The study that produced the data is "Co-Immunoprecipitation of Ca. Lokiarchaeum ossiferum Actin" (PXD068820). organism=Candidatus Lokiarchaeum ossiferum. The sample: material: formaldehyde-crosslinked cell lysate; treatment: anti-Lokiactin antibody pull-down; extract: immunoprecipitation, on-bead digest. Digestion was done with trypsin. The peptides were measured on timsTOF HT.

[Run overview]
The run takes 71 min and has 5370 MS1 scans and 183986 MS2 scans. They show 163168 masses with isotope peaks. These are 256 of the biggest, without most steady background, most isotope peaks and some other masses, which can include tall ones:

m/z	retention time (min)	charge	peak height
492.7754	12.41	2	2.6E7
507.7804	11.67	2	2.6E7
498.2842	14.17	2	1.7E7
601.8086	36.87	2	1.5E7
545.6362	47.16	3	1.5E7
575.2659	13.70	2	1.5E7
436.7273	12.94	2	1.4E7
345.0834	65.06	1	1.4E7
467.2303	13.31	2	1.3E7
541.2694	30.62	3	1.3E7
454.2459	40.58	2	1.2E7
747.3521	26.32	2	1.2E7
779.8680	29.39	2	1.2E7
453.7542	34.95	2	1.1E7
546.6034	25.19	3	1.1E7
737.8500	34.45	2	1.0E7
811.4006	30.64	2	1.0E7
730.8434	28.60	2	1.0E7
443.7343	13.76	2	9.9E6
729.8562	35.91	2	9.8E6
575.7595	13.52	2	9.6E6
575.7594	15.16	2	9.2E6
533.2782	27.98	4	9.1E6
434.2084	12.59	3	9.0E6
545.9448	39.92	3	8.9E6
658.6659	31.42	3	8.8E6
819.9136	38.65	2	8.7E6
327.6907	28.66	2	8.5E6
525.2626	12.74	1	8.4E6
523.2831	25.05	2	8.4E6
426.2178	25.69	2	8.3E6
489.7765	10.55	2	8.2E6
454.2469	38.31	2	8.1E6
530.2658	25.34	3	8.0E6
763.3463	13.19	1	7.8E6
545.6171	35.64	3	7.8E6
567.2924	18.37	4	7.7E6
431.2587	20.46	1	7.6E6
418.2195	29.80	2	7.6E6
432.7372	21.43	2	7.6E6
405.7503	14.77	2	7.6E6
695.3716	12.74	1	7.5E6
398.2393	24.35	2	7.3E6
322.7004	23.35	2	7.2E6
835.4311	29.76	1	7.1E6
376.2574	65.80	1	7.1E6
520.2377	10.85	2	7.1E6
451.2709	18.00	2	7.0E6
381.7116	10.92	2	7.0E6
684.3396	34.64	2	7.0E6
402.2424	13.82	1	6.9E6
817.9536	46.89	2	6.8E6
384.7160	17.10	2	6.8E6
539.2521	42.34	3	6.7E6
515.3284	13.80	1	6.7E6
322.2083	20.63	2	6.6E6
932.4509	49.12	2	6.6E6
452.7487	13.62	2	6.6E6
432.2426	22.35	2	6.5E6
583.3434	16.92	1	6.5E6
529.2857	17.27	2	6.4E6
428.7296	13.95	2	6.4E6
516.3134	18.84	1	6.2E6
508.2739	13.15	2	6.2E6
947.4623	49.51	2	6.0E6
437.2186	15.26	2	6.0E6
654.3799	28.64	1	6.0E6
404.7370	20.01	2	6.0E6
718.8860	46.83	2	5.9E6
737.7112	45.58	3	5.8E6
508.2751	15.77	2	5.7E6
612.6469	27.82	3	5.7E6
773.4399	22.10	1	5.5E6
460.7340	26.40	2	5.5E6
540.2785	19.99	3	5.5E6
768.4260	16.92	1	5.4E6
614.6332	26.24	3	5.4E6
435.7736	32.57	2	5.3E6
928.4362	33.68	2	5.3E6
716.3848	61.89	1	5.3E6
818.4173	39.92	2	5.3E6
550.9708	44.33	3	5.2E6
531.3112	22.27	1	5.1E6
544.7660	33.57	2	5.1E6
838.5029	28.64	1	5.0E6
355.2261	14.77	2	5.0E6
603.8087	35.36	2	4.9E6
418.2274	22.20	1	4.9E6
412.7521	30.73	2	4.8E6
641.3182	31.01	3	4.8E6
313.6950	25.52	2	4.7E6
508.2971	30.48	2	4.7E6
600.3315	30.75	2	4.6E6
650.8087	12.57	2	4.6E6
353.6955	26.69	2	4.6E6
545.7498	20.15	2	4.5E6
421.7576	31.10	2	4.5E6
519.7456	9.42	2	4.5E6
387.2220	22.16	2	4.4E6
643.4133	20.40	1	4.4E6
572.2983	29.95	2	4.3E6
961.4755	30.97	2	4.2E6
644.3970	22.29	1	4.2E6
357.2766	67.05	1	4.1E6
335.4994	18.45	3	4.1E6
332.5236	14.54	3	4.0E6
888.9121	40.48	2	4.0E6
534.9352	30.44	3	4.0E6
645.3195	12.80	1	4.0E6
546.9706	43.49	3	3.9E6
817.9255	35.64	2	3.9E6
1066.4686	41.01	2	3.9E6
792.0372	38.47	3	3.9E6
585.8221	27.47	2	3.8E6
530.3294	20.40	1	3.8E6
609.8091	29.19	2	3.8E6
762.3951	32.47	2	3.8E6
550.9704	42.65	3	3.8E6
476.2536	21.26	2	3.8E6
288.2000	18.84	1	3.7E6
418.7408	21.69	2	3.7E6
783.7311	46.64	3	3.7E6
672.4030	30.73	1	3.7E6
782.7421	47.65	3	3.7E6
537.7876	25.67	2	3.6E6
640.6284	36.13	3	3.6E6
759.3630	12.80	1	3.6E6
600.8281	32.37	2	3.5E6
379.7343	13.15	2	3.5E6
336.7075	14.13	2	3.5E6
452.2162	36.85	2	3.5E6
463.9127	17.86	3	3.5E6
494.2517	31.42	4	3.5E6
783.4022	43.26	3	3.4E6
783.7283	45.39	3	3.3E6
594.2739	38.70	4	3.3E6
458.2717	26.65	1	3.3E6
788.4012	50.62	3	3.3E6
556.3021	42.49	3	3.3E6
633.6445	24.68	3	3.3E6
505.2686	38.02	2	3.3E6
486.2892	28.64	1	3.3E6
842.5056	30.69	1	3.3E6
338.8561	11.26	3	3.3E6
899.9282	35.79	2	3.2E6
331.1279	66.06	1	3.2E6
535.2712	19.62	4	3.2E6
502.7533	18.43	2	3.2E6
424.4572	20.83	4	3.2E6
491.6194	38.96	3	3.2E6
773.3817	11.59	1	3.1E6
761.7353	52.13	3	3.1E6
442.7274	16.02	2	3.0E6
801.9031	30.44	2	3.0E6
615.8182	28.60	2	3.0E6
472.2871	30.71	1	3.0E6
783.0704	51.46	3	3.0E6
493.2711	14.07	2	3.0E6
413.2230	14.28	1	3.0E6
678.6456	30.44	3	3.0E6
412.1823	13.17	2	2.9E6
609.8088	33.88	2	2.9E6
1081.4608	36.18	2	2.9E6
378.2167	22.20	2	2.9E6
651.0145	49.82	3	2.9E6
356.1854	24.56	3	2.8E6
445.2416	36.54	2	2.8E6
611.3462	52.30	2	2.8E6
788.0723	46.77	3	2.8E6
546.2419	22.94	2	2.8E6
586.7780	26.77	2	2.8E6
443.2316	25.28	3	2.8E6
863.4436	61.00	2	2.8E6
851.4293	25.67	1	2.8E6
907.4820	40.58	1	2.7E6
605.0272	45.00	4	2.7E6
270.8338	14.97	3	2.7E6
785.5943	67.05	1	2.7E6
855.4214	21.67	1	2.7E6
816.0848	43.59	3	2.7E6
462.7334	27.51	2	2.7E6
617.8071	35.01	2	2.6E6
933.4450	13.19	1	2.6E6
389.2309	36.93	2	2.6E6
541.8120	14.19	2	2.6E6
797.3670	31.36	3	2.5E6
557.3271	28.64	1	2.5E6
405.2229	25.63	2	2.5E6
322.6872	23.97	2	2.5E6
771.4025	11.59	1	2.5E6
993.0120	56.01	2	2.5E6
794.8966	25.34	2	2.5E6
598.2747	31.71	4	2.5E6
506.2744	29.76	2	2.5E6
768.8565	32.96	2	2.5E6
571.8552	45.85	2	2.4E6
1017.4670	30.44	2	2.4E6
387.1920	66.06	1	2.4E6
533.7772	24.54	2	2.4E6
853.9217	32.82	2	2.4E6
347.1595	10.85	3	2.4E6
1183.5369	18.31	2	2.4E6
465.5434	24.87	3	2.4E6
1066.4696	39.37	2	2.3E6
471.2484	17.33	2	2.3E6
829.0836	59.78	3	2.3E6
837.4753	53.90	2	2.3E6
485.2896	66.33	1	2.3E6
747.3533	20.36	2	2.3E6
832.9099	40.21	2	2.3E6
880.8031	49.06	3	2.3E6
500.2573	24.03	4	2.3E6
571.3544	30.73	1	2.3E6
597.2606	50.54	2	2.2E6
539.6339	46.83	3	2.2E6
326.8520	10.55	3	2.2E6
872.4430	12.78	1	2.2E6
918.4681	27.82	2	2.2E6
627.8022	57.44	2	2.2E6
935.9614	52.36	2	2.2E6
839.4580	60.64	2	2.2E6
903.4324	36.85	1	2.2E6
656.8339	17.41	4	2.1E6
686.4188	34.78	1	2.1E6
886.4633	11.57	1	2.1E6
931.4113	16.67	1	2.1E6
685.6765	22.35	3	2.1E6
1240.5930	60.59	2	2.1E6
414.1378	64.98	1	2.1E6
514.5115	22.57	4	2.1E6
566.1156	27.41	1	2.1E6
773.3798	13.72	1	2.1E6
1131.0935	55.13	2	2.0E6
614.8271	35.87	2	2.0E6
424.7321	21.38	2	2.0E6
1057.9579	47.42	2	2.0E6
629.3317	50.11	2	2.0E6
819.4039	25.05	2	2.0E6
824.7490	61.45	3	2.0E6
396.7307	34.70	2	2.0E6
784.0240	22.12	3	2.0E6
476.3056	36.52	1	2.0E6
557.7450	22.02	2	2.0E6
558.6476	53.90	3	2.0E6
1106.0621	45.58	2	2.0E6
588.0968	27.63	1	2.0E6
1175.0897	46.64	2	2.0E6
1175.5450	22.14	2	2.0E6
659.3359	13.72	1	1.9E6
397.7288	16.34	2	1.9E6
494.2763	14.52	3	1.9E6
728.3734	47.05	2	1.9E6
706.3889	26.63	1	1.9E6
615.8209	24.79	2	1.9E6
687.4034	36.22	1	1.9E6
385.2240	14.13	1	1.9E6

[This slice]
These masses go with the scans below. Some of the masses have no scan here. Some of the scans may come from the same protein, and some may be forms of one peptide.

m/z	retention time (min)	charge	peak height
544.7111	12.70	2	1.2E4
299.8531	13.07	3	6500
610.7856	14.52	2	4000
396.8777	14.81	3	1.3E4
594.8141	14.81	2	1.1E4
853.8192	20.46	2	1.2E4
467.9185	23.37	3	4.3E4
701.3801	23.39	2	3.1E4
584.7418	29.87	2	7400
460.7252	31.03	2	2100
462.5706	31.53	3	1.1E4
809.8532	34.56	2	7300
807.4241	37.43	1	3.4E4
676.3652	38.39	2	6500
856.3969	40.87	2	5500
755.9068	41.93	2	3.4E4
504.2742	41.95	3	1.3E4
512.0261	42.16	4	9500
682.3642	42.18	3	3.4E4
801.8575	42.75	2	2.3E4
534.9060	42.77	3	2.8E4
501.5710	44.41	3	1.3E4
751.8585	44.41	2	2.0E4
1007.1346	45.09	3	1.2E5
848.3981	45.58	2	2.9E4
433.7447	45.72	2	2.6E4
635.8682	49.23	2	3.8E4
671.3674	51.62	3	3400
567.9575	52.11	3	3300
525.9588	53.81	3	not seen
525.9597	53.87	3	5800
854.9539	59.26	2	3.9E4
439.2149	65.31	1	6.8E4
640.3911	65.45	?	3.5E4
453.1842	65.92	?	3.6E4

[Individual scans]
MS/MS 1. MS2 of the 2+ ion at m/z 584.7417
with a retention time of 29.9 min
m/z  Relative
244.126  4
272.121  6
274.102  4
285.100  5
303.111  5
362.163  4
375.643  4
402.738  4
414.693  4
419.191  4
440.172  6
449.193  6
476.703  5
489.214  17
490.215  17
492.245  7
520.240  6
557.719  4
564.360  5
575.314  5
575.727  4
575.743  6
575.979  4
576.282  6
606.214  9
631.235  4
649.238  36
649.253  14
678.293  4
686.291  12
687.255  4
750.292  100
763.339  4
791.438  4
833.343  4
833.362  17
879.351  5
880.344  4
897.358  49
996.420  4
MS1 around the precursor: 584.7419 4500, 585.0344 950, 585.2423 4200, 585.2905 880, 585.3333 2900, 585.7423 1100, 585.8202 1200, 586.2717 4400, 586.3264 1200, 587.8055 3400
What each peak is: 303.111 = y2, 489.214 = y4, 649.238 = y5, 750.292 = y6, 375.643 = y6²⁺, 897.358 = y7, 996.420 = y8, 272.121 = b3, 419.191 = b4, 520.240 = b5, 285.100 = y2-H2O, 631.235 = y5-H2O, 686.291 = y6-CH4SO, 833.362 = y7-CH4SO, 879.351 = y7-H2O, 440.172 = y7-H2O²⁺, 244.126 = a3, 492.245 = a5, 575.743 = p-H2O²⁺
Rank 1: GDVFTC[Carbamidomethyl]SVM[Oxidation]H
Posterior probability: 0.95
Also possible: GDVFTC[Carbamidomethyl]SVMH[Oxidation], 0.05

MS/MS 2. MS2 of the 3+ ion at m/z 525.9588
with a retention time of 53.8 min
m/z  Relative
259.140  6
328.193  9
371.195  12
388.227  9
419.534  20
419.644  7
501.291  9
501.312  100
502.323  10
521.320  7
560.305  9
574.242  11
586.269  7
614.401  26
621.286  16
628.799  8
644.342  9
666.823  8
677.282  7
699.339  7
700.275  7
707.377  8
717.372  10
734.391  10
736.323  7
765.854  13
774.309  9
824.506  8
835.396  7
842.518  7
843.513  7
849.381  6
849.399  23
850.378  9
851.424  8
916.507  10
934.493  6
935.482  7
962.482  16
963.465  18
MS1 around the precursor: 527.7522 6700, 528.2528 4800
What each peak is: 388.227 = y3, 501.312 = y4, 614.401 = y5, 842.518 = y7, 621.286 = b5, 849.399 = b7, 962.482 = b8, 824.506 = y7-H2O, 259.140 = b2-NH3, 934.493 = a8
Rank 1: KFDETIDLIINVR
Posterior probability: 0.99
Source protein: 50S ribosomal protein L1 (NEF87_004208, A0ABY6HWL4)

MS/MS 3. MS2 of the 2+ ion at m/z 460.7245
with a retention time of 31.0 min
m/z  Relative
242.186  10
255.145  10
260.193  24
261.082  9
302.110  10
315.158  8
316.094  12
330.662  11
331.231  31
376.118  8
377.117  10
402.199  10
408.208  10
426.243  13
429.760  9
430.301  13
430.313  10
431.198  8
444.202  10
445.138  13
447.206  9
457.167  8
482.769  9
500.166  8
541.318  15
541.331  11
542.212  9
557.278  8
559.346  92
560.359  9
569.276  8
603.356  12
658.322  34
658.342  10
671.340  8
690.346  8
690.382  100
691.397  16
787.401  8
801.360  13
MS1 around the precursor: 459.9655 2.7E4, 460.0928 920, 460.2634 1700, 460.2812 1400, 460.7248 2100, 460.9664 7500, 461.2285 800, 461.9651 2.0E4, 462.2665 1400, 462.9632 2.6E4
What each peak is: 260.193 = y2, 331.231 = y3, 430.301 = y4, 559.346 = y5, 690.382 = y6, 242.186 = y2-H2O, 541.331 = y5-H2O, 787.401 = y7-H2O, 376.118 = internal DME
Rank 1: DDMEVALK
Posterior probability: 0.99
Source protein: 50S ribosomal protein L1 (NEF87_004208, A0ABY6HWL4)

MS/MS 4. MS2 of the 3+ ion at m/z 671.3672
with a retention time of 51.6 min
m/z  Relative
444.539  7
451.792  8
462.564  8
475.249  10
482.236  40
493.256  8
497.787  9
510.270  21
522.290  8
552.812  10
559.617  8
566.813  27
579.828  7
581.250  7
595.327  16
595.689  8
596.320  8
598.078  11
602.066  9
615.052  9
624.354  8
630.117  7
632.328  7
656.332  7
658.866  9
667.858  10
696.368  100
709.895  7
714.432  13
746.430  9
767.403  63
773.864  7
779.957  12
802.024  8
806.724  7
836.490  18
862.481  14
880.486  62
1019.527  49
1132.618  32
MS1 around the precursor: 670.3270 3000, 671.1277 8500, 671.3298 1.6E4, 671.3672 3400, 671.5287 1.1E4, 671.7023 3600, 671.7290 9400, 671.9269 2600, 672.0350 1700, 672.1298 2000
What each peak is: 482.236 = y4, 595.327 = y5, 696.368 = y6, 767.403 = y7, 880.486 = y8, 1019.527 = b9, 510.270 = b9²⁺, 1132.618 = b10, 566.813 = b10²⁺, 658.866 = b12²⁺, 862.481 = y8-H2O, 493.256 = internal QHLN
Rank 1: LLQHLNNDAILATIYSGR
Posterior probability: 0.90
Source protein: N-acetyltransferase domain-containing protein (NEF87_001275, A0ABY6HNL2)

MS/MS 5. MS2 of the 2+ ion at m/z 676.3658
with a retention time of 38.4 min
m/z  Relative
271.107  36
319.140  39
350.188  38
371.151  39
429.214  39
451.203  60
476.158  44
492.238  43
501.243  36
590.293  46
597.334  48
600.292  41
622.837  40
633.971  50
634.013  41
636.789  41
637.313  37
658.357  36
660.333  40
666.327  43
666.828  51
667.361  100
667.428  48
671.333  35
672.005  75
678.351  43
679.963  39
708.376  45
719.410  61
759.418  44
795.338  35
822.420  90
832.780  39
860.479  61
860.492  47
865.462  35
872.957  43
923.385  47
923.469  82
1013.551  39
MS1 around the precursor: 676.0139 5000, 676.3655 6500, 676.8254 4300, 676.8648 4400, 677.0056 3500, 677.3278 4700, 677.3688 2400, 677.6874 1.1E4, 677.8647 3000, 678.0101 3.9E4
What each peak is: 860.479 = y9, 492.238 = b5, 667.361 = p-H2O²⁺
Rank 1: IGSFSAASNVTGIK
Posterior probability: 0.60
Source protein: Cysteine desulfurase (NEF87_000387, A0ABY6HKQ2), if the peptide is right

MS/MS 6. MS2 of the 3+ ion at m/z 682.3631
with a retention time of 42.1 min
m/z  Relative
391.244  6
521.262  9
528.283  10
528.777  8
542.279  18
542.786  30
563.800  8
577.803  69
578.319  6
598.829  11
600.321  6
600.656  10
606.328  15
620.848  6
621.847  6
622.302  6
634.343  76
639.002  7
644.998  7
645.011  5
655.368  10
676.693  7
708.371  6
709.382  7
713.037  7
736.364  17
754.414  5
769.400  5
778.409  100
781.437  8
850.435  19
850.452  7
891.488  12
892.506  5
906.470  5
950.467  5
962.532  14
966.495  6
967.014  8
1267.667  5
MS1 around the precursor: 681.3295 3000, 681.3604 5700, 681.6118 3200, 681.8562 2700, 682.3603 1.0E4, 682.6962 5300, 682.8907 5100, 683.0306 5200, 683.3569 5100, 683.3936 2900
What each peak is: 778.409 = y7, 891.488 = y8, 962.532 = y9, 598.829 = y11²⁺, 655.368 = y12²⁺, 966.495 = y17²⁺, 736.364 = b6, 542.279 = b9²⁺, 577.803 = b10²⁺, 1267.667 = b11, 634.343 = b11²⁺, 906.470 = b16²⁺, 606.328 = y5-H2O, 708.371 = a6, 676.693 = p-NH3³⁺
Rank 1: IDQEHLLPHAIPGNYISK
Posterior probability: 0.90
Source protein: 50S ribosomal protein L1 (NEF87_004208, A0ABY6HWL4)

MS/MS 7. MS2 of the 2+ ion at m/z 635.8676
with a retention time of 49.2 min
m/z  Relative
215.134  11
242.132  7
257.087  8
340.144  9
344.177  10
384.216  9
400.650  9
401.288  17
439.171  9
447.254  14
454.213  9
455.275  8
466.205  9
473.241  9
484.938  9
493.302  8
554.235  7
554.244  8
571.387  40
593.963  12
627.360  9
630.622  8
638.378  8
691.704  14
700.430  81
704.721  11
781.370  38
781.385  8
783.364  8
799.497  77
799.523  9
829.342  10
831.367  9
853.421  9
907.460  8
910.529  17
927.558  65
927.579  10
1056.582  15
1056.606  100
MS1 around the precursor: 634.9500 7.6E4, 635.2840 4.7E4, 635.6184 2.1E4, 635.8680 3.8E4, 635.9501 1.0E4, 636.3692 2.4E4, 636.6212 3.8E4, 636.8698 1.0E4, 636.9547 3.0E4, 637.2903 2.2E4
What each peak is: 401.288 = y3, 571.387 = y5, 700.430 = y6, 799.497 = y7, 927.558 = y8, 1056.606 = y9, 215.134 = b2, 344.177 = b3, 910.529 = y8-NH3, 455.275 = y8-H2O²⁺, 853.421 = b8-NH3, 627.360 = p-NH3²⁺
Rank 1: TIEQVEGILIR
Posterior probability: 0.99
Source protein: CR-type domain-containing protein (NEF87_000991, A0ABY6HMQ9)

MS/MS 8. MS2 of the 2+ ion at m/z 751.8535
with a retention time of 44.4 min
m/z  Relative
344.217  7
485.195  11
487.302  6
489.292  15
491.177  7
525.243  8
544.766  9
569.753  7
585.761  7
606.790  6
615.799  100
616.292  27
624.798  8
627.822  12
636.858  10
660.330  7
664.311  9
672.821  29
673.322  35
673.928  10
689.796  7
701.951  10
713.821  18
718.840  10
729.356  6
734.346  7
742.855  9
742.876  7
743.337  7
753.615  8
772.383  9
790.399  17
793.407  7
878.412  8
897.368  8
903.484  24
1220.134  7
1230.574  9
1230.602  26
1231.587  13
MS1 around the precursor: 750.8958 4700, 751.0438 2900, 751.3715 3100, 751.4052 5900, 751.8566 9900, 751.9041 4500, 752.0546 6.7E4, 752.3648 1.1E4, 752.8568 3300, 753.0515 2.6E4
What each peak is: 489.292 = y3, 790.399 = y5, 903.484 = y6, 1230.602 = y9, 615.799 = y9²⁺, 672.821 = y10²⁺, 485.195 = b5, 585.761 = b10²⁺, 772.383 = y5-H2O, 606.790 = y9-H2O²⁺, 664.311 = y10-NH3²⁺, 742.855 = p-H2O²⁺, 743.337 = p-NH3²⁺, 673.322 = y10²⁺ iso1
Rank 1: SANPDDIWDRWK
Posterior probability: 0.99
Source protein: CR-type domain-containing protein (NEF87_000991, A0ABY6HMQ9)

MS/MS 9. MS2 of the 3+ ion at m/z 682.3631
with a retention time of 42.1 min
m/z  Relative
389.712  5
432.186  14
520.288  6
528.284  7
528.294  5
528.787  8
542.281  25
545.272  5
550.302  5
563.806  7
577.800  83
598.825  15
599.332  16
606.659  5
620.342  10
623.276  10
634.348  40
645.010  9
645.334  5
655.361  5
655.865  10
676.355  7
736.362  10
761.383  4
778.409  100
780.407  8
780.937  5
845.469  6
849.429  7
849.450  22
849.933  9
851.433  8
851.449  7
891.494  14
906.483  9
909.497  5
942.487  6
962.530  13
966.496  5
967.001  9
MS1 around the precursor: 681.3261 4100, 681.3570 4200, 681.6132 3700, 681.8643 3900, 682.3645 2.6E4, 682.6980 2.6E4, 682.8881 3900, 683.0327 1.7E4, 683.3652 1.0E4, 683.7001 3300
The same precursor as scan 6 and at about the same time. The peaks in common include scan 6's b11²⁺, b16²⁺, y7, y8, y9, y11²⁺, y12²⁺ and y17²⁺.
What each peak is: 778.409 = y7, 389.712 = y7²⁺, 891.494 = y8, 962.530 = y9, 550.302 = y10²⁺, 598.825 = y11²⁺, 655.361 = y12²⁺, 966.496 = y17²⁺, 623.276 = b5, 736.362 = b6, 849.450 = b7, 542.281 = b9²⁺, 577.800 = b10²⁺, 634.348 = b11²⁺, 849.933 = b15²⁺, 906.483 = b16²⁺, 761.383 = y7-NH3, 676.355 = p-H2O³⁺, 432.186 = internal PGNY, 545.272 = internal PGNYI, 599.332 = y11²⁺ iso1, 967.001 = y17²⁺ iso1
Rank 1: IDQEHLLPHAIPGNYISK
Posterior probability: 0.99
Source protein: 50S ribosomal protein L1 (NEF87_004208, A0ABY6HWL4)

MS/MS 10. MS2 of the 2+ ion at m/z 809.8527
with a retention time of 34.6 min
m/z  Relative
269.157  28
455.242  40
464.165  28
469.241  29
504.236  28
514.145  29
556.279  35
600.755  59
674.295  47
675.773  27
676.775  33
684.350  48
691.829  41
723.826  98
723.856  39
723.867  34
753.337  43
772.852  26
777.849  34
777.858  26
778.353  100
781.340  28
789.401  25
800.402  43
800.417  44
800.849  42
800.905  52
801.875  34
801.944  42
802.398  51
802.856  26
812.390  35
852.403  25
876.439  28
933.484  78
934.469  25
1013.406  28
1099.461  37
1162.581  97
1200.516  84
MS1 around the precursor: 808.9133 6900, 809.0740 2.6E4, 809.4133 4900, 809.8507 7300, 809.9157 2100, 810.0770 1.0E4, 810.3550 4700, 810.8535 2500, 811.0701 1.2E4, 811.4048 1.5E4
Against scan 1, the neutral mass is about 450.22 Da heavier. Moved by the same mass, divided by the ion's charge: scan 1's y2 to 753.337 (y6 here), y5 to 1099.461 (y9 here), y6 to 1200.516 (y10 here), y6²⁺ to 600.755 (y10²⁺ here).
What each peak is: 269.157 = y2, 469.241 = y4, 753.337 = y6, 852.403 = y7, 1099.461 = y9, 1200.516 = y10, 600.755 = y10²⁺, 674.295 = y11²⁺, 723.826 = y12²⁺, 781.340 = y13²⁺, 1013.406 = b9, 675.773 = b12²⁺, 691.829 = y12-CH4SO²⁺, 777.849 = p-CH4SO²⁺, 800.849 = p-H2O²⁺
Rank 1: GDVFTC[Carbamidomethyl]SVM[Oxidation]HEALH
Posterior probability: 0.99

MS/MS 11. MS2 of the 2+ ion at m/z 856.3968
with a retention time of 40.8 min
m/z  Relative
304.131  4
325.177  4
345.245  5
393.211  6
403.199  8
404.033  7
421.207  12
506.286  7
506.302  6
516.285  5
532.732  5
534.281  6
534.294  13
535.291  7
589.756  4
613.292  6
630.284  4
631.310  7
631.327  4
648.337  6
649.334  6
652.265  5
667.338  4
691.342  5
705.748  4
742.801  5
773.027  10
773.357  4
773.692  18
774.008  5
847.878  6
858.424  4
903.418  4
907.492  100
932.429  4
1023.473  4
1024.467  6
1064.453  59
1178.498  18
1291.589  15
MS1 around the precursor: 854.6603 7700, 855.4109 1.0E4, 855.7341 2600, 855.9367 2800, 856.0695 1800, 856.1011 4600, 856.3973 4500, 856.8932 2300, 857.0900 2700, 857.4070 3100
What each peak is: 652.265 = y5, 1064.453 = y9, 532.732 = y9²⁺, 1178.498 = y10, 589.756 = y10²⁺, 1291.589 = y11, 421.207 = b4, 534.294 = b5, 648.337 = b6, 304.131 = b3-H2O, 403.199 = b4-H2O, 516.285 = b5-H2O, 631.310 = b6-NH3, 506.302 = a5, 847.878 = p-NH3²⁺
Rank 1: GYTVLNPSDLDDM[Oxidation]QK
Posterior probability: 0.90
Source protein: 50S ribosomal protein L1 (NEF87_004208, A0ABY6HWL4)

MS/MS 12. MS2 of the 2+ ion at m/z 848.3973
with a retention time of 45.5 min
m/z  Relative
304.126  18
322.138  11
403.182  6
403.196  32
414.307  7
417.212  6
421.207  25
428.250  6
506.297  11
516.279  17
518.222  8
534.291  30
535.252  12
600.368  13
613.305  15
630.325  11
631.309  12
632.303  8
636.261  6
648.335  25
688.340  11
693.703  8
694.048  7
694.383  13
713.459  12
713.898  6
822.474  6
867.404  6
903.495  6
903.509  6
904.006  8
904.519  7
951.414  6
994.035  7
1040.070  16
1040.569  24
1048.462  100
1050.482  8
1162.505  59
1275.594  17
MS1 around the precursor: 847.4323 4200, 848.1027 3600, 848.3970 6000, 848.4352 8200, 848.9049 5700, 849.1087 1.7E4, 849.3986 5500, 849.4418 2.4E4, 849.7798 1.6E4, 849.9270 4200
Against scan 11, the neutral mass is about 16.00 Da lighter. Shared peaks include that scan's b4, b5 and b6. Moved by the same mass: that scan's y5 to 636.261, y9 to 1048.462, y10 to 1162.505, y11 to 1275.594.
What each peak is: 636.261 = y5, 951.414 = y8, 1048.462 = y9, 1162.505 = y10, 1275.594 = y11, 322.138 = b3, 421.207 = b4, 534.291 = b5, 648.335 = b6, 304.126 = b3-H2O, 403.196 = b4-H2O, 516.279 = b5-H2O, 630.325 = b6-H2O, 631.309 = b6-NH3, 506.297 = a5, 428.250 = internal TVLN
Rank 1: GYTVLNPSDLDDMQK
Posterior probability: 0.90
Source protein: 50S ribosomal protein L1 (NEF87_004208, A0ABY6HWL4)

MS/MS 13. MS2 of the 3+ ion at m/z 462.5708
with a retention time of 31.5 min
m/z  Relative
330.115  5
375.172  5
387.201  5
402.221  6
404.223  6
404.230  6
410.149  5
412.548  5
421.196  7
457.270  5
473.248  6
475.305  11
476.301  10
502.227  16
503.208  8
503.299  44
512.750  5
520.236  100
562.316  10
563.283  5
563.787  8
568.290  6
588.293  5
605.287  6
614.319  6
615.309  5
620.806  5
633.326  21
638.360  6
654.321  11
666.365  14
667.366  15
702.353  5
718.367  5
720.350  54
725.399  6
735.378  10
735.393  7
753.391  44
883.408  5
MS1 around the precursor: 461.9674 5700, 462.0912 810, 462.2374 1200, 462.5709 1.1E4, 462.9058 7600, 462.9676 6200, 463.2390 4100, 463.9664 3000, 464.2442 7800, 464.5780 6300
What each peak is: 520.236 = y5, 633.326 = y6, 720.350 = y7, 883.408 = y8, 404.230 = b3, 503.299 = b4, 666.365 = b5, 753.391 = b6, 563.283 = b10²⁺, 502.227 = y5-H2O, 503.208 = y5-NH3, 615.309 = y6-H2O, 702.353 = y7-H2O, 620.806 = y11-NH3²⁺, 387.201 = b3-NH3, 735.378 = b6-H2O, 475.305 = a4, 725.399 = a6
Rank 1: KFQVYSIGSDNK
Posterior probability: 0.99
Source protein: CR-type domain-containing protein (NEF87_000991, A0ABY6HMQ9)

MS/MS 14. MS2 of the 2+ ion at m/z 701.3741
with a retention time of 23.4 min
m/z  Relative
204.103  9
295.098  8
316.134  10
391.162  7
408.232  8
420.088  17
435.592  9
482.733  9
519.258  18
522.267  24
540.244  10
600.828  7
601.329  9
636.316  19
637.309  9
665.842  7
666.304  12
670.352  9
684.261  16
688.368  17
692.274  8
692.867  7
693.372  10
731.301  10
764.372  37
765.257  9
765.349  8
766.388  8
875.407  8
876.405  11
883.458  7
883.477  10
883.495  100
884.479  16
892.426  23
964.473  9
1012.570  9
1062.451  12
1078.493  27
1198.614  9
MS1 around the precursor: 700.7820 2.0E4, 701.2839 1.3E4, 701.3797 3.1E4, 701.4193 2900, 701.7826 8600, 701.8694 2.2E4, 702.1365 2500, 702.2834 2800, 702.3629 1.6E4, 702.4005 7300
What each peak is: 883.495 = y9, 391.162 = b4, 519.258 = b5, 1198.614 = b12, 670.352 = y7-NH3, 316.134 = b3-H2O, 692.867 = p-NH3²⁺, 693.372 = p-NH3²⁺ iso1
Rank 1: TTMGKPVPVADTGK
Posterior probability: 0.60
Source protein: 50S ribosomal protein L1 (NEF87_004208, A0ABY6HWL4), if the peptide is right

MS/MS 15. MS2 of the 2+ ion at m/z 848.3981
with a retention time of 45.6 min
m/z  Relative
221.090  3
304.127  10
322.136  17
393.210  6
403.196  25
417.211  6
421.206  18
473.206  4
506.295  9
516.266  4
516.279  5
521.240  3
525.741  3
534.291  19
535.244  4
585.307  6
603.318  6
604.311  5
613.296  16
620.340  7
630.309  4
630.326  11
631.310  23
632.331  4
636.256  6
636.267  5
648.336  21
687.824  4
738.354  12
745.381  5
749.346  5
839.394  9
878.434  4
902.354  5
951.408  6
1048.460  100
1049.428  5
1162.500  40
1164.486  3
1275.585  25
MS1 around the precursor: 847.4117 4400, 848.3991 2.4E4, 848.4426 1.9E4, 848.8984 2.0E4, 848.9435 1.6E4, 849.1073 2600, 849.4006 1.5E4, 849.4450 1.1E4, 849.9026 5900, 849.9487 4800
The same precursor as scan 12 and at about the same time. Shared peaks include that scan's b4, b5, b6, y5, y8, y9, y10 and y11.
What each peak is: 521.240 = y4, 636.267 = y5, 749.346 = y6, 951.408 = y8, 1048.460 = y9, 1162.500 = y10, 1275.585 = y11, 687.824 = y12²⁺, 738.354 = y13²⁺, 221.090 = b2, 322.136 = b3, 421.206 = b4, 534.291 = b5, 648.336 = b6, 745.381 = b7, 304.127 = b3-H2O, 403.196 = b4-H2O, 516.279 = b5-H2O, 630.326 = b6-H2O, 631.310 = b6-NH3, 393.210 = a4, 506.295 = a5, 620.340 = a6, 839.394 = p-H2O²⁺
Rank 1: GYTVLNPSDLDDMQK
Posterior probability: 0.99
Source protein: 50S ribosomal protein L1 (NEF87_004208, A0ABY6HWL4)

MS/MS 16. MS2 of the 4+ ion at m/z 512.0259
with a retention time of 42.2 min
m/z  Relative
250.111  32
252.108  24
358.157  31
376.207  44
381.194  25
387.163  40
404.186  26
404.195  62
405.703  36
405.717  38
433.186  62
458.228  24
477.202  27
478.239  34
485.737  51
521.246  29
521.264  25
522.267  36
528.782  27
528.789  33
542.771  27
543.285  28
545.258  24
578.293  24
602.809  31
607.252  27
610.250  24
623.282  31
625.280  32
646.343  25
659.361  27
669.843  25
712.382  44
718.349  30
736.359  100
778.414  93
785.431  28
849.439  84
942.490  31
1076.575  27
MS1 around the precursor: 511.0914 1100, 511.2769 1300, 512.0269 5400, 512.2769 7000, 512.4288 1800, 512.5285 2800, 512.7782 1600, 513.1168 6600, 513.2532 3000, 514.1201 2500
Same neutral mass as scan 9, at another charge and at about the same time. Recurring here: scan 9's b5, b6, b7 and y7.
What each peak is: 778.414 = y7, 623.282 = b5, 736.359 = b6, 849.439 = b7, 381.194 = y7-NH3²⁺, 718.349 = b6-H2O
Rank 1: IDQEHLLPHAIPGNYISK
Posterior probability: 0.60
Source protein: 50S ribosomal protein L1 (NEF87_004208, A0ABY6HWL4), if the peptide is right

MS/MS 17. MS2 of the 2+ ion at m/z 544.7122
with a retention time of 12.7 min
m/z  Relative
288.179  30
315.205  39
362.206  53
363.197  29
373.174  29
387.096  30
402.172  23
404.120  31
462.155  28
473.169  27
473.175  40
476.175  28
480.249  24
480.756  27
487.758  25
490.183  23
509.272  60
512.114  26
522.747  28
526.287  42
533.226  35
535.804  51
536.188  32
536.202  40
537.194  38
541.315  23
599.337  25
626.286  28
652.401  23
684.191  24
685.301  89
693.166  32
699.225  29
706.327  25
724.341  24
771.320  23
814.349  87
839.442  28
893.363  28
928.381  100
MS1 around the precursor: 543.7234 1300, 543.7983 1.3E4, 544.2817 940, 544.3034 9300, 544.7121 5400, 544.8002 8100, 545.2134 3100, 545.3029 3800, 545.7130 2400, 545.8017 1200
What each peak is: 362.206 = y4, 685.301 = y6, 814.349 = y7, 928.381 = y8, 404.120 = b3, 387.096 = b3-NH3, 536.202 = p-NH3²⁺
Rank 1: C[Carbamidomethyl]NEC[Carbamidomethyl]YGTGK
Posterior probability: 0.98
Source protein: CR-type domain-containing protein (NEF87_000991, A0ABY6HMQ9)

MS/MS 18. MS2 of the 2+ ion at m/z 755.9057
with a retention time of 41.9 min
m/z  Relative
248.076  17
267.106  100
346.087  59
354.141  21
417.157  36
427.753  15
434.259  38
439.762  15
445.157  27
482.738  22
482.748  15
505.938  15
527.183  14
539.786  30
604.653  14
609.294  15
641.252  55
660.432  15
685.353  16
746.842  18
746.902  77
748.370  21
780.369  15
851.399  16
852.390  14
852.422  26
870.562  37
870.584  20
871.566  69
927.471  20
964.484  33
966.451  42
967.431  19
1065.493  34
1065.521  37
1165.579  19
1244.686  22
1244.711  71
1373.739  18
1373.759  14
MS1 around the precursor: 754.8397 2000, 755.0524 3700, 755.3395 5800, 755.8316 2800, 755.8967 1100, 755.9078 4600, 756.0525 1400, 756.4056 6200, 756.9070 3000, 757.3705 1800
What each peak is: 434.259 = y4, 660.432 = y6, 870.562 = y8, 1244.711 = y12, 1373.759 = y13, 267.106 = b2, 354.141 = b3, 641.252 = b6, 851.399 = b8, 964.484 = b9, 482.738 = b9²⁺, 746.902 = p-H2O²⁺
Rank 1: HESSAEPILLSSIK
Posterior probability: 0.99
Source protein: CR-type domain-containing protein (NEF87_000991, A0ABY6HMQ9)

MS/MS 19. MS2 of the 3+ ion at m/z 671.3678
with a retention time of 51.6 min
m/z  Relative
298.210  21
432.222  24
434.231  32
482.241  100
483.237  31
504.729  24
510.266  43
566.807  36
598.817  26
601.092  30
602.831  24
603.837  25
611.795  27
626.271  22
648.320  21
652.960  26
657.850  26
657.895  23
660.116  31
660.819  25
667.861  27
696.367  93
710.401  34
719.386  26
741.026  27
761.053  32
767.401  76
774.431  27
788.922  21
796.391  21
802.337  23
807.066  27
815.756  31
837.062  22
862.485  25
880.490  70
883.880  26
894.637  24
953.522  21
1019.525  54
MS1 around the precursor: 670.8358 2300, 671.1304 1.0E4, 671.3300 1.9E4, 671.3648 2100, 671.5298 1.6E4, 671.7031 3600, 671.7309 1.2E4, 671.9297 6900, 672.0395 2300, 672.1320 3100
The same precursor as scan 4 and at about the same time. Recurring here: that scan's b9, b9²⁺, b10²⁺, y6, y7 and y8.
What each peak is: 696.367 = y6, 767.401 = y7, 880.490 = y8, 1019.525 = b9, 510.266 = b9²⁺, 566.807 = b10²⁺, 862.485 = y8-H2O, 298.210 = internal AIL
Rank 1: LLQHLNNDAILATIYSGR
Posterior probability: 0.90
Source protein: N-acetyltransferase domain-containing protein (NEF87_001275, A0ABY6HNL2)

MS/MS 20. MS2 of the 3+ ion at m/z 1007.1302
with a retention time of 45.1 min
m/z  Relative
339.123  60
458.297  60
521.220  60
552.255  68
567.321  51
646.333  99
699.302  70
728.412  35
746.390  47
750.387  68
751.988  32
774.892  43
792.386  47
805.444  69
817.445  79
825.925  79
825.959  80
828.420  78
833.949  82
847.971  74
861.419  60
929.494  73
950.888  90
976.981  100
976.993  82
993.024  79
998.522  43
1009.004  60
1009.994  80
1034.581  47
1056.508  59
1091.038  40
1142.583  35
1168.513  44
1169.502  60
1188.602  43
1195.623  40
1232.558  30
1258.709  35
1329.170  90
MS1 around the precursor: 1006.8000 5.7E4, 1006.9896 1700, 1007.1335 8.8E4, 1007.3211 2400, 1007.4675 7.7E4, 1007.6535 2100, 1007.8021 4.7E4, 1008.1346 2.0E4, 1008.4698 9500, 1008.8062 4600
What each peak is: none
Rank 1: no reliable match

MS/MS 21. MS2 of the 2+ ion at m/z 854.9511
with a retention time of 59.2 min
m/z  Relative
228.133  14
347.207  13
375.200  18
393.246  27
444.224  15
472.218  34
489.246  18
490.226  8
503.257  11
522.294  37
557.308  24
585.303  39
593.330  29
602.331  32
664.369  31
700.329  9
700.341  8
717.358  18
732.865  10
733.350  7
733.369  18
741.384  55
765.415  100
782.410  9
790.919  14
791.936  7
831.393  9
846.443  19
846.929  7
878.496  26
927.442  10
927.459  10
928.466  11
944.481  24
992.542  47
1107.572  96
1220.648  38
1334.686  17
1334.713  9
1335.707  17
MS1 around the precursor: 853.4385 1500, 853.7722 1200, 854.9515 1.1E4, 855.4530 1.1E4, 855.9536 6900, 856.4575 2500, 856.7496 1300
What each peak is: 393.246 = y3, 522.294 = y4, 593.330 = y5, 664.369 = y6, 765.415 = y7, 878.496 = y8, 992.542 = y9, 1107.572 = y10, 1220.648 = y11, 1334.686 = y12, 741.384 = y13²⁺, 790.919 = y14²⁺, 228.133 = b3, 375.200 = b4, 489.246 = b5, 602.331 = b6, 717.358 = b7, 831.393 = b8, 944.481 = b9, 732.865 = y13-NH3²⁺, 782.410 = y14-NH3²⁺, 472.218 = b5-NH3, 585.303 = b6-NH3, 700.329 = b7-NH3, 927.459 = b9-NH3, 347.207 = a4, 846.443 = p-NH3²⁺, 490.226 = internal FNLD, 733.369 = y13-NH3²⁺ iso1, 928.466 = b9-NH3 iso1
Rank 1: GAVFNLDNITAAEFVK
Posterior probability: 0.99
Source protein: CR-type domain-containing protein (NEF87_000991, A0ABY6HMQ9)

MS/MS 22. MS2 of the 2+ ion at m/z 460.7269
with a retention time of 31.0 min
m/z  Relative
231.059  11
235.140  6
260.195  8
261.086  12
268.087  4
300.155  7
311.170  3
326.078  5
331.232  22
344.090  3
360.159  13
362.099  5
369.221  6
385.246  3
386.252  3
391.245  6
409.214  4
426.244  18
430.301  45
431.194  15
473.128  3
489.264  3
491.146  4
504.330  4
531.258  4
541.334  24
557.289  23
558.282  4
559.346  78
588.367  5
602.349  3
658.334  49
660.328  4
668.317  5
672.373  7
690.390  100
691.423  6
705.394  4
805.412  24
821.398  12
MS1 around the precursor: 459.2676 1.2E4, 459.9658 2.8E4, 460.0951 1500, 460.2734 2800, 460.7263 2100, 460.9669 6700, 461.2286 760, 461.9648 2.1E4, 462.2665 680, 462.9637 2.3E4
The same precursor as scan 3 and at about the same time. Recurring here: scan 3's y2, y3, y4, y5 and y6.
What each peak is: 260.195 = y2, 331.232 = y3, 430.301 = y4, 559.346 = y5, 690.390 = y6, 805.412 = y7, 231.059 = b2, 362.099 = b3, 491.146 = b4, 541.334 = y5-H2O, 672.373 = y6-H2O, 344.090 = b3-H2O, 473.128 = b4-H2O, 300.155 = internal EVA, 360.159 = internal MEV, 431.194 = internal MEVA
Rank 1: DDMEVALK
Posterior probability: 0.99
Source protein: 50S ribosomal protein L1 (NEF87_004208, A0ABY6HWL4)

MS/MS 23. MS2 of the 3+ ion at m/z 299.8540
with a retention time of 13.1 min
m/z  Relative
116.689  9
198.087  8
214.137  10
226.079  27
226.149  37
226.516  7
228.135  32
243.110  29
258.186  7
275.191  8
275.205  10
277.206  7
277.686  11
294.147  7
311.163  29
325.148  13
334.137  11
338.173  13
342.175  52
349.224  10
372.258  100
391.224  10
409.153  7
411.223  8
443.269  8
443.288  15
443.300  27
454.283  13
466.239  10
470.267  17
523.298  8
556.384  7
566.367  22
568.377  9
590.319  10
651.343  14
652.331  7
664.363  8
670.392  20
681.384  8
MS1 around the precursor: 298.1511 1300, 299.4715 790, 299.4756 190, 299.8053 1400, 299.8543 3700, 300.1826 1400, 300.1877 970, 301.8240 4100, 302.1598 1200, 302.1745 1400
What each peak is: 275.205 = y2, 372.258 = y3, 443.300 = y4, 556.384 = y5, 228.135 = b2, 342.175 = b3, 391.224 = y7-NH3²⁺, 325.148 = b3-NH3
Rank 1: VQNIAPKK
Posterior probability: 0.98
Source protein: CR-type domain-containing protein (NEF87_000991, A0ABY6HMQ9)

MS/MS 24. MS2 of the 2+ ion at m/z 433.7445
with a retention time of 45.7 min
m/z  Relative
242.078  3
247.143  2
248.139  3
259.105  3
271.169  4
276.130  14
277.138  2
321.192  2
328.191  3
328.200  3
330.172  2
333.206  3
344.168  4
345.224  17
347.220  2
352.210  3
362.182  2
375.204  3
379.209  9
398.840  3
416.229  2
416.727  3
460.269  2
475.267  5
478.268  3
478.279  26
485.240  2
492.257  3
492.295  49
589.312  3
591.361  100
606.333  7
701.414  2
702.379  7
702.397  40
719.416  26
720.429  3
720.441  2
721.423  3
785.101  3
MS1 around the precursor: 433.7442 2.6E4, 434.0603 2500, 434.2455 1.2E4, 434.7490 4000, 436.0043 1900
What each peak is: 345.224 = y3, 492.295 = y4, 591.361 = y5, 719.416 = y6, 276.130 = b2, 375.204 = b3, 328.200 = y3-NH3, 475.267 = y4-NH3, 702.397 = y6-NH3, 259.105 = b2-NH3, 248.139 = a2, 247.143 = internal VF, 460.269 = internal VFGR
Rank 1: FQVFGRI
Posterior probability: 0.98
Source protein: CR-type domain-containing protein (NEF87_000991, A0ABY6HMQ9)

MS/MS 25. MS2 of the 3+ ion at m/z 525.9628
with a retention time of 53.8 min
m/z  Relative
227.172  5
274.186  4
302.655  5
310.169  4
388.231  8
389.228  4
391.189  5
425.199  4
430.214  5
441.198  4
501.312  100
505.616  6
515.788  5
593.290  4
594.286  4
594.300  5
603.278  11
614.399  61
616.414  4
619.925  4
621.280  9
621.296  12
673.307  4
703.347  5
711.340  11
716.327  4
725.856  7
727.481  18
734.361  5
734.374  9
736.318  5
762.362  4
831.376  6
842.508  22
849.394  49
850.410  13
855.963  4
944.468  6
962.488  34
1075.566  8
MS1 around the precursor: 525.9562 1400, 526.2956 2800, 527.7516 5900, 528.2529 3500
The same precursor as scan 2 and at about the same time. The peaks in common include that scan's b5, b7, b8, y3, y4, y5 and y7.
What each peak is: 274.186 = y2, 388.231 = y3, 501.312 = y4, 614.399 = y5, 727.481 = y6, 842.508 = y7, 621.280 = b5, 734.374 = b6, 849.394 = b7, 425.199 = b7²⁺, 962.488 = b8, 1075.566 = b9, 603.278 = b5-H2O, 831.376 = b7-H2O, 944.468 = b8-H2O, 593.290 = a5
Rank 1: KFDETIDLIINVR
Posterior probability: 0.99
Source protein: 50S ribosomal protein L1 (NEF87_004208, A0ABY6HWL4)

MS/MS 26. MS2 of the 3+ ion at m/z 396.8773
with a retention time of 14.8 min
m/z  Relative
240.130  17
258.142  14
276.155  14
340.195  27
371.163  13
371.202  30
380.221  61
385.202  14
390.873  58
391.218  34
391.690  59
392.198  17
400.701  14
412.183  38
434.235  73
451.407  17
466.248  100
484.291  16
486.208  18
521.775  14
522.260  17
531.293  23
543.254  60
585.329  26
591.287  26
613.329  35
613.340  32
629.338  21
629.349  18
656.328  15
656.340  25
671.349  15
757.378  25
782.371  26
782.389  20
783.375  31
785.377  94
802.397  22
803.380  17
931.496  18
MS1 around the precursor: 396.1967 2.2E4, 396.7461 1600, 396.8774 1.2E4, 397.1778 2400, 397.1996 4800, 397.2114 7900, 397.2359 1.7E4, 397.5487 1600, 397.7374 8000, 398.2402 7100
What each peak is: 276.155 = y2, 380.221 = y6²⁺, 931.496 = y8, 466.248 = y8²⁺, 258.142 = b2, 400.701 = b7²⁺, 521.775 = y9-NH3²⁺, 240.130 = b2-H2O, 412.183 = b4-H2O, 782.371 = b7-H2O, 783.375 = b7-NH3, 391.690 = b7-H2O²⁺, 390.873 = p-H2O³⁺, 371.202 = internal DVR, 484.291 = internal VRDI
Rank 1: EKGDVRDIEK
Posterior probability: 0.90
Source protein: CR-type domain-containing protein (NEF87_000991, A0ABY6HMQ9)

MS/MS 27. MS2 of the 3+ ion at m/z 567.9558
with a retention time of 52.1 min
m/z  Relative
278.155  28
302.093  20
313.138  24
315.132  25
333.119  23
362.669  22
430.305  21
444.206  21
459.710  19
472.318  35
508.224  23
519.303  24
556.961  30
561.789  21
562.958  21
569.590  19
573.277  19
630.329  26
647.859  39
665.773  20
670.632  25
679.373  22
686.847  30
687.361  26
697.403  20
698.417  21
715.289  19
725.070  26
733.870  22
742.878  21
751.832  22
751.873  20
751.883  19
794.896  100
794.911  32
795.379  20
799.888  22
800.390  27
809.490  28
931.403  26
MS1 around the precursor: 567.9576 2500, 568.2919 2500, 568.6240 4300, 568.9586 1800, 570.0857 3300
What each peak is: 809.490 = y7, 519.303 = y9²⁺, 794.896 = y14²⁺, 679.373 = y6-NH3, 733.870 = b13-H2O²⁺
Rank 1: LSEDGYLDLHDLIAK
Posterior probability: 0.90
Source protein: Cysteine desulfurase (NEF87_000387, A0ABY6HKQ2)

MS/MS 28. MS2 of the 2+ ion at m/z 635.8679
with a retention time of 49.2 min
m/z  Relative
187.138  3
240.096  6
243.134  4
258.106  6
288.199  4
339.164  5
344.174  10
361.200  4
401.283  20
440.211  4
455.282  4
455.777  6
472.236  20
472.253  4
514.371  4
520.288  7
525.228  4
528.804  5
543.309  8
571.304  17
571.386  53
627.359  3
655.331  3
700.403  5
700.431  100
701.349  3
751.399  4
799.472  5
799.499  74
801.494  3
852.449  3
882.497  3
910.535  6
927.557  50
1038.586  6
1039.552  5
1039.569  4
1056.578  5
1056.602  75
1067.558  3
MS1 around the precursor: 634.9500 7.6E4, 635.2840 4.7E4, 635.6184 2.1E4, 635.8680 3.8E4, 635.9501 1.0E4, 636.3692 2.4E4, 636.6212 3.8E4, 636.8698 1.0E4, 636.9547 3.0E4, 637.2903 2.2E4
Same precursor as scan 7 and at about the same time. Shared peaks include that scan's b3, y3, y5, y6, y7, y8 and y9.
What each peak is: 288.199 = y2, 401.283 = y3, 514.371 = y4, 571.386 = y5, 700.431 = y6, 799.499 = y7, 927.557 = y8, 1056.602 = y9, 528.804 = y9²⁺, 344.174 = b3, 472.236 = b4, 571.304 = b5, 910.535 = y8-NH3, 455.282 = y8-H2O²⁺, 455.777 = y8-NH3²⁺, 1038.586 = y9-H2O, 1039.569 = y9-NH3, 520.288 = y9-NH3²⁺, 852.449 = b8-H2O, 543.309 = a5, 627.359 = p-NH3²⁺, 240.096 = internal EQ-H2O, 243.134 = internal IE, 258.106 = internal EQ
Rank 1: TIEQVEGILIR
Posterior probability: 0.99
Source protein: CR-type domain-containing protein (NEF87_000991, A0ABY6HMQ9)

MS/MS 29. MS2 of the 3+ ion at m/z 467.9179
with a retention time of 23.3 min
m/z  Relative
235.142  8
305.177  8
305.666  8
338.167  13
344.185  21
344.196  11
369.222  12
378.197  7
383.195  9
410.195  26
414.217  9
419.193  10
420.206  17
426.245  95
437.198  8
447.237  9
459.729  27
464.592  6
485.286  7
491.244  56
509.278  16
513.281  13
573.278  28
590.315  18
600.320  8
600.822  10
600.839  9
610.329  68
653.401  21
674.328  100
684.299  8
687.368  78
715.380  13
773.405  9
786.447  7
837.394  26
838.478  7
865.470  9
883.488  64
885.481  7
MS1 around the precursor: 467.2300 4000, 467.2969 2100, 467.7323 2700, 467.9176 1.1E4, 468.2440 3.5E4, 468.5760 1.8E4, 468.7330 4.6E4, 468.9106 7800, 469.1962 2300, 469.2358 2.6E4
What each peak is: 305.177 = y3, 420.206 = y4, 491.244 = y5, 590.315 = y6, 687.368 = y7, 344.185 = y7²⁺, 786.447 = y8, 883.488 = y9, 600.320 = y12²⁺, 715.380 = b7, 573.278 = y6-NH3, 865.470 = y9-H2O, 383.195 = internal PVAD, 414.217 = internal MGKP, 600.822 = y12²⁺ iso1
Rank 1: TTMGKPVPVADTGK
Posterior probability: 0.99
Source protein: 50S ribosomal protein L1 (NEF87_004208, A0ABY6HWL4)
Likely co-fragmented peptide: VYTM[Oxidation]GPPR, 2+, precursor 468.73. Ions: 369.222 = y3, 426.245 = y4, 674.328 = y6, 837.394 = y7

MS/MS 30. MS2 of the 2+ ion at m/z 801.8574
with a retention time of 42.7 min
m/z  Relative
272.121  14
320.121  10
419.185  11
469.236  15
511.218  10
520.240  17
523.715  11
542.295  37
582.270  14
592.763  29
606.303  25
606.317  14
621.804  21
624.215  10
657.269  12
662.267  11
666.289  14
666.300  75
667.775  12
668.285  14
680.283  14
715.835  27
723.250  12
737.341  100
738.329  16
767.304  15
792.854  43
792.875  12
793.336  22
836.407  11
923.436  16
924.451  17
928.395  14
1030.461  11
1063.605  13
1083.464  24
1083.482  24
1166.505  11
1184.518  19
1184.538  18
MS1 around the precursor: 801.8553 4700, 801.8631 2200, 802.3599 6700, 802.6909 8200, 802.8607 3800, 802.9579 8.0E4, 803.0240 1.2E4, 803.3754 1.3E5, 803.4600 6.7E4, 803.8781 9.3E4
Against scan 10, this peptide measures about 15.99 Da lighter. Recurring here: that scan's y4. Moved by the same mass, divided by the ion's charge: scan 10's b12²⁺ to 667.775, y6 to 737.341, y7 to 836.407, y9 to 1083.464, y10 to 1184.518.
What each peak is: 469.236 = y4, 606.303 = y5, 737.341 = y6, 836.407 = y7, 923.436 = y8, 1083.464 = y9, 1184.518 = y10, 592.763 = y10²⁺, 666.300 = y11²⁺, 715.835 = y12²⁺, 272.121 = b3, 419.185 = b4, 520.240 = b5, 680.283 = b6, 767.304 = b7, 667.775 = b12²⁺, 1166.505 = y10-H2O, 662.267 = b6-H2O, 792.854 = p-H2O²⁺, 793.336 = p-NH3²⁺
Rank 1: GDVFTC[Carbamidomethyl]SVMHEALH
Posterior probability: 0.99

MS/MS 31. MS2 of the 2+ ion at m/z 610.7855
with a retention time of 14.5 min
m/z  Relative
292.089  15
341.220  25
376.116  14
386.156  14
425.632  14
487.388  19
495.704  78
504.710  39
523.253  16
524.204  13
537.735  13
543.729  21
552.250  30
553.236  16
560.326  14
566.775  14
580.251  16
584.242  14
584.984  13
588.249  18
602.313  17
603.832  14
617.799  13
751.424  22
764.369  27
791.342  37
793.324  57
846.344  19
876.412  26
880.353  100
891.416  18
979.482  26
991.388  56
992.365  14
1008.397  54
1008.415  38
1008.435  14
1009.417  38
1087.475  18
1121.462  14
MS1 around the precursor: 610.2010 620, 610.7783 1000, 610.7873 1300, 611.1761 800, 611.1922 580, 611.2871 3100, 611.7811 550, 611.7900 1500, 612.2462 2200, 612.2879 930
What each peak is: 793.324 = y7, 880.353 = y8, 1008.415 = y9, 504.710 = y9²⁺, 341.220 = b3, 991.388 = y9-NH3, 495.704 = y9-H2O²⁺, 552.250 = y10-H2O²⁺, 1009.417 = y9 iso1
Rank 1: VLQSSDEGEEK
Posterior probability: 0.90
Source protein: Uncharacterized protein (NEF87_001179, A0ABY6HQY9)

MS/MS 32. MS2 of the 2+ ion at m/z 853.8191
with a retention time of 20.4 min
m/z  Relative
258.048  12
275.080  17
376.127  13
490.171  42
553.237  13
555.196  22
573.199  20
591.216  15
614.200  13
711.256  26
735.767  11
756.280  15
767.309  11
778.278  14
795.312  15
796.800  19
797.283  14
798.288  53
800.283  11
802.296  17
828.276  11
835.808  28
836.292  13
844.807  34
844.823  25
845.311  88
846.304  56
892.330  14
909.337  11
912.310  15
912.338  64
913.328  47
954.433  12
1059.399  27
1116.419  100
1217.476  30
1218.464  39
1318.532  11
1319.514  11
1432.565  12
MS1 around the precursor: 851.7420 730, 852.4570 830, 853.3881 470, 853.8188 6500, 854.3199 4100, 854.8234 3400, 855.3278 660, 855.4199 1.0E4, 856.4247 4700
What each peak is: 711.256 = y5, 798.288 = y6, 912.338 = y7, 1059.399 = y8, 1116.419 = y9, 1217.476 = y10, 1318.532 = y11, 1432.565 = y12, 796.800 = y13²⁺, 275.080 = b2, 490.171 = b4, 591.216 = b5, 795.312 = b7, 909.337 = b8, 573.199 = b5-H2O, 778.278 = b7-NH3, 892.330 = b8-NH3, 844.807 = p-H2O²⁺, 845.311 = p-NH3²⁺, 376.127 = internal C[Carbamidomethyl]NT
Rank 1: NC[Carbamidomethyl]NTTGFNSC[Carbamidomethyl]SEC[Carbamidomethyl]R
Posterior probability: 0.99
Source protein: CR-type domain-containing protein (NEF87_000991, A0ABY6HMQ9)

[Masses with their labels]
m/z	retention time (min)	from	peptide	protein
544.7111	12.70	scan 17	C[Carbamidomethyl]NEC[Carbamidomethyl]YGTGK	CR-type domain-containing protein (A0ABY6HMQ9)
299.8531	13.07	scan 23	VQNIAPKK	CR-type domain-containing protein (A0ABY6HMQ9)
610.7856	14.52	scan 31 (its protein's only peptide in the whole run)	VLQSSDEGEEK	Uncharacterized protein (A0ABY6HQY9) (rests on one peptide)
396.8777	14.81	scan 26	EKGDVRDIEK	CR-type domain-containing protein (A0ABY6HMQ9)
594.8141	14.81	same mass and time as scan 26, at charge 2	EKGDVRDIEK	CR-type domain-containing protein (A0ABY6HMQ9)
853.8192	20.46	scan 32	NC[Carbamidomethyl]NTTGFNSC[Carbamidomethyl]SEC[Carbamidomethyl]R	CR-type domain-containing protein (A0ABY6HMQ9)
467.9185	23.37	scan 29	TTMGKPVPVADTGK	50S ribosomal protein L1 (A0ABY6HWL4)
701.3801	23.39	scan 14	TTMGKPVPVADTGK (uncertain)	50S ribosomal protein L1 (A0ABY6HWL4), if the peptide is right
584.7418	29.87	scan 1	GDVFTC[Carbamidomethyl]SVM[Oxidation]H (site uncertain)	-
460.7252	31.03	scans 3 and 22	DDMEVALK	50S ribosomal protein L1 (A0ABY6HWL4)
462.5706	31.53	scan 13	KFQVYSIGSDNK	CR-type domain-containing protein (A0ABY6HMQ9)
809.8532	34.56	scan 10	GDVFTC[Carbamidomethyl]SVM[Oxidation]HEALH	-
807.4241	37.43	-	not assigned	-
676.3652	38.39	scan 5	IGSFSAASNVTGIK (uncertain)	Cysteine desulfurase (A0ABY6HKQ2), if the peptide is right
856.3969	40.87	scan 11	GYTVLNPSDLDDM[Oxidation]QK	50S ribosomal protein L1 (A0ABY6HWL4)
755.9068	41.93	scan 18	HESSAEPILLSSIK	CR-type domain-containing protein (A0ABY6HMQ9)
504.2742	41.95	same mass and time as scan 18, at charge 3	HESSAEPILLSSIK	CR-type domain-containing protein (A0ABY6HMQ9)
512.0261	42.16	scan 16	IDQEHLLPHAIPGNYISK (uncertain)	50S ribosomal protein L1 (A0ABY6HWL4), if the peptide is right
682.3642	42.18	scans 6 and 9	IDQEHLLPHAIPGNYISK	50S ribosomal protein L1 (A0ABY6HWL4)
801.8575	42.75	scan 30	GDVFTC[Carbamidomethyl]SVMHEALH	-
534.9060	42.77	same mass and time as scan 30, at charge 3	GDVFTC[Carbamidomethyl]SVMHEALH	-
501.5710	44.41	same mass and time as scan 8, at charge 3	SANPDDIWDRWK	CR-type domain-containing protein (A0ABY6HMQ9)
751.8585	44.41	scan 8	SANPDDIWDRWK	CR-type domain-containing protein (A0ABY6HMQ9)
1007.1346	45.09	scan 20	not assigned	-
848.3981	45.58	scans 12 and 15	GYTVLNPSDLDDMQK	50S ribosomal protein L1 (A0ABY6HWL4)
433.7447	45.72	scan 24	FQVFGRI	CR-type domain-containing protein (A0ABY6HMQ9)
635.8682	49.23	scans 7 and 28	TIEQVEGILIR	CR-type domain-containing protein (A0ABY6HMQ9)
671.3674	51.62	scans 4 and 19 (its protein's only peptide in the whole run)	LLQHLNNDAILATIYSGR	N-acetyltransferase domain-containing protein (A0ABY6HNL2) (rests on one peptide)
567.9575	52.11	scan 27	LSEDGYLDLHDLIAK	Cysteine desulfurase (A0ABY6HKQ2)
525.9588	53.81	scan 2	KFDETIDLIINVR	50S ribosomal protein L1 (A0ABY6HWL4)
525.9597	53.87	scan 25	KFDETIDLIINVR	50S ribosomal protein L1 (A0ABY6HWL4)
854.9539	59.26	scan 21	GAVFNLDNITAAEFVK	CR-type domain-containing protein (A0ABY6HMQ9)
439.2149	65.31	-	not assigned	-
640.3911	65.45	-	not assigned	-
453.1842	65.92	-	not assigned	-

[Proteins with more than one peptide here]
- Scans 2, 3, 6, 9, 11, 12, 15, 22, 25 and 29: 5 peptides of 50S ribosomal protein L1 (NEF87_004208, A0ABY6HWL4). These scans cover residues 32-44, 55-72, 80-87, 90-104 and 225-238 of its 241 residues. Scans 14 and 16 may belong here too.
- Scans 7, 8, 13, 17, 18, 21, 23, 24, 26, 28 and 32: 10 peptides of CR-type domain-containing protein (NEF87_000991, A0ABY6HMQ9). These scans cover residues 8-19, 36-51, 69-86, 181-189, 205-218, 235-248, 263-273 and 338-356 of its 356 residues.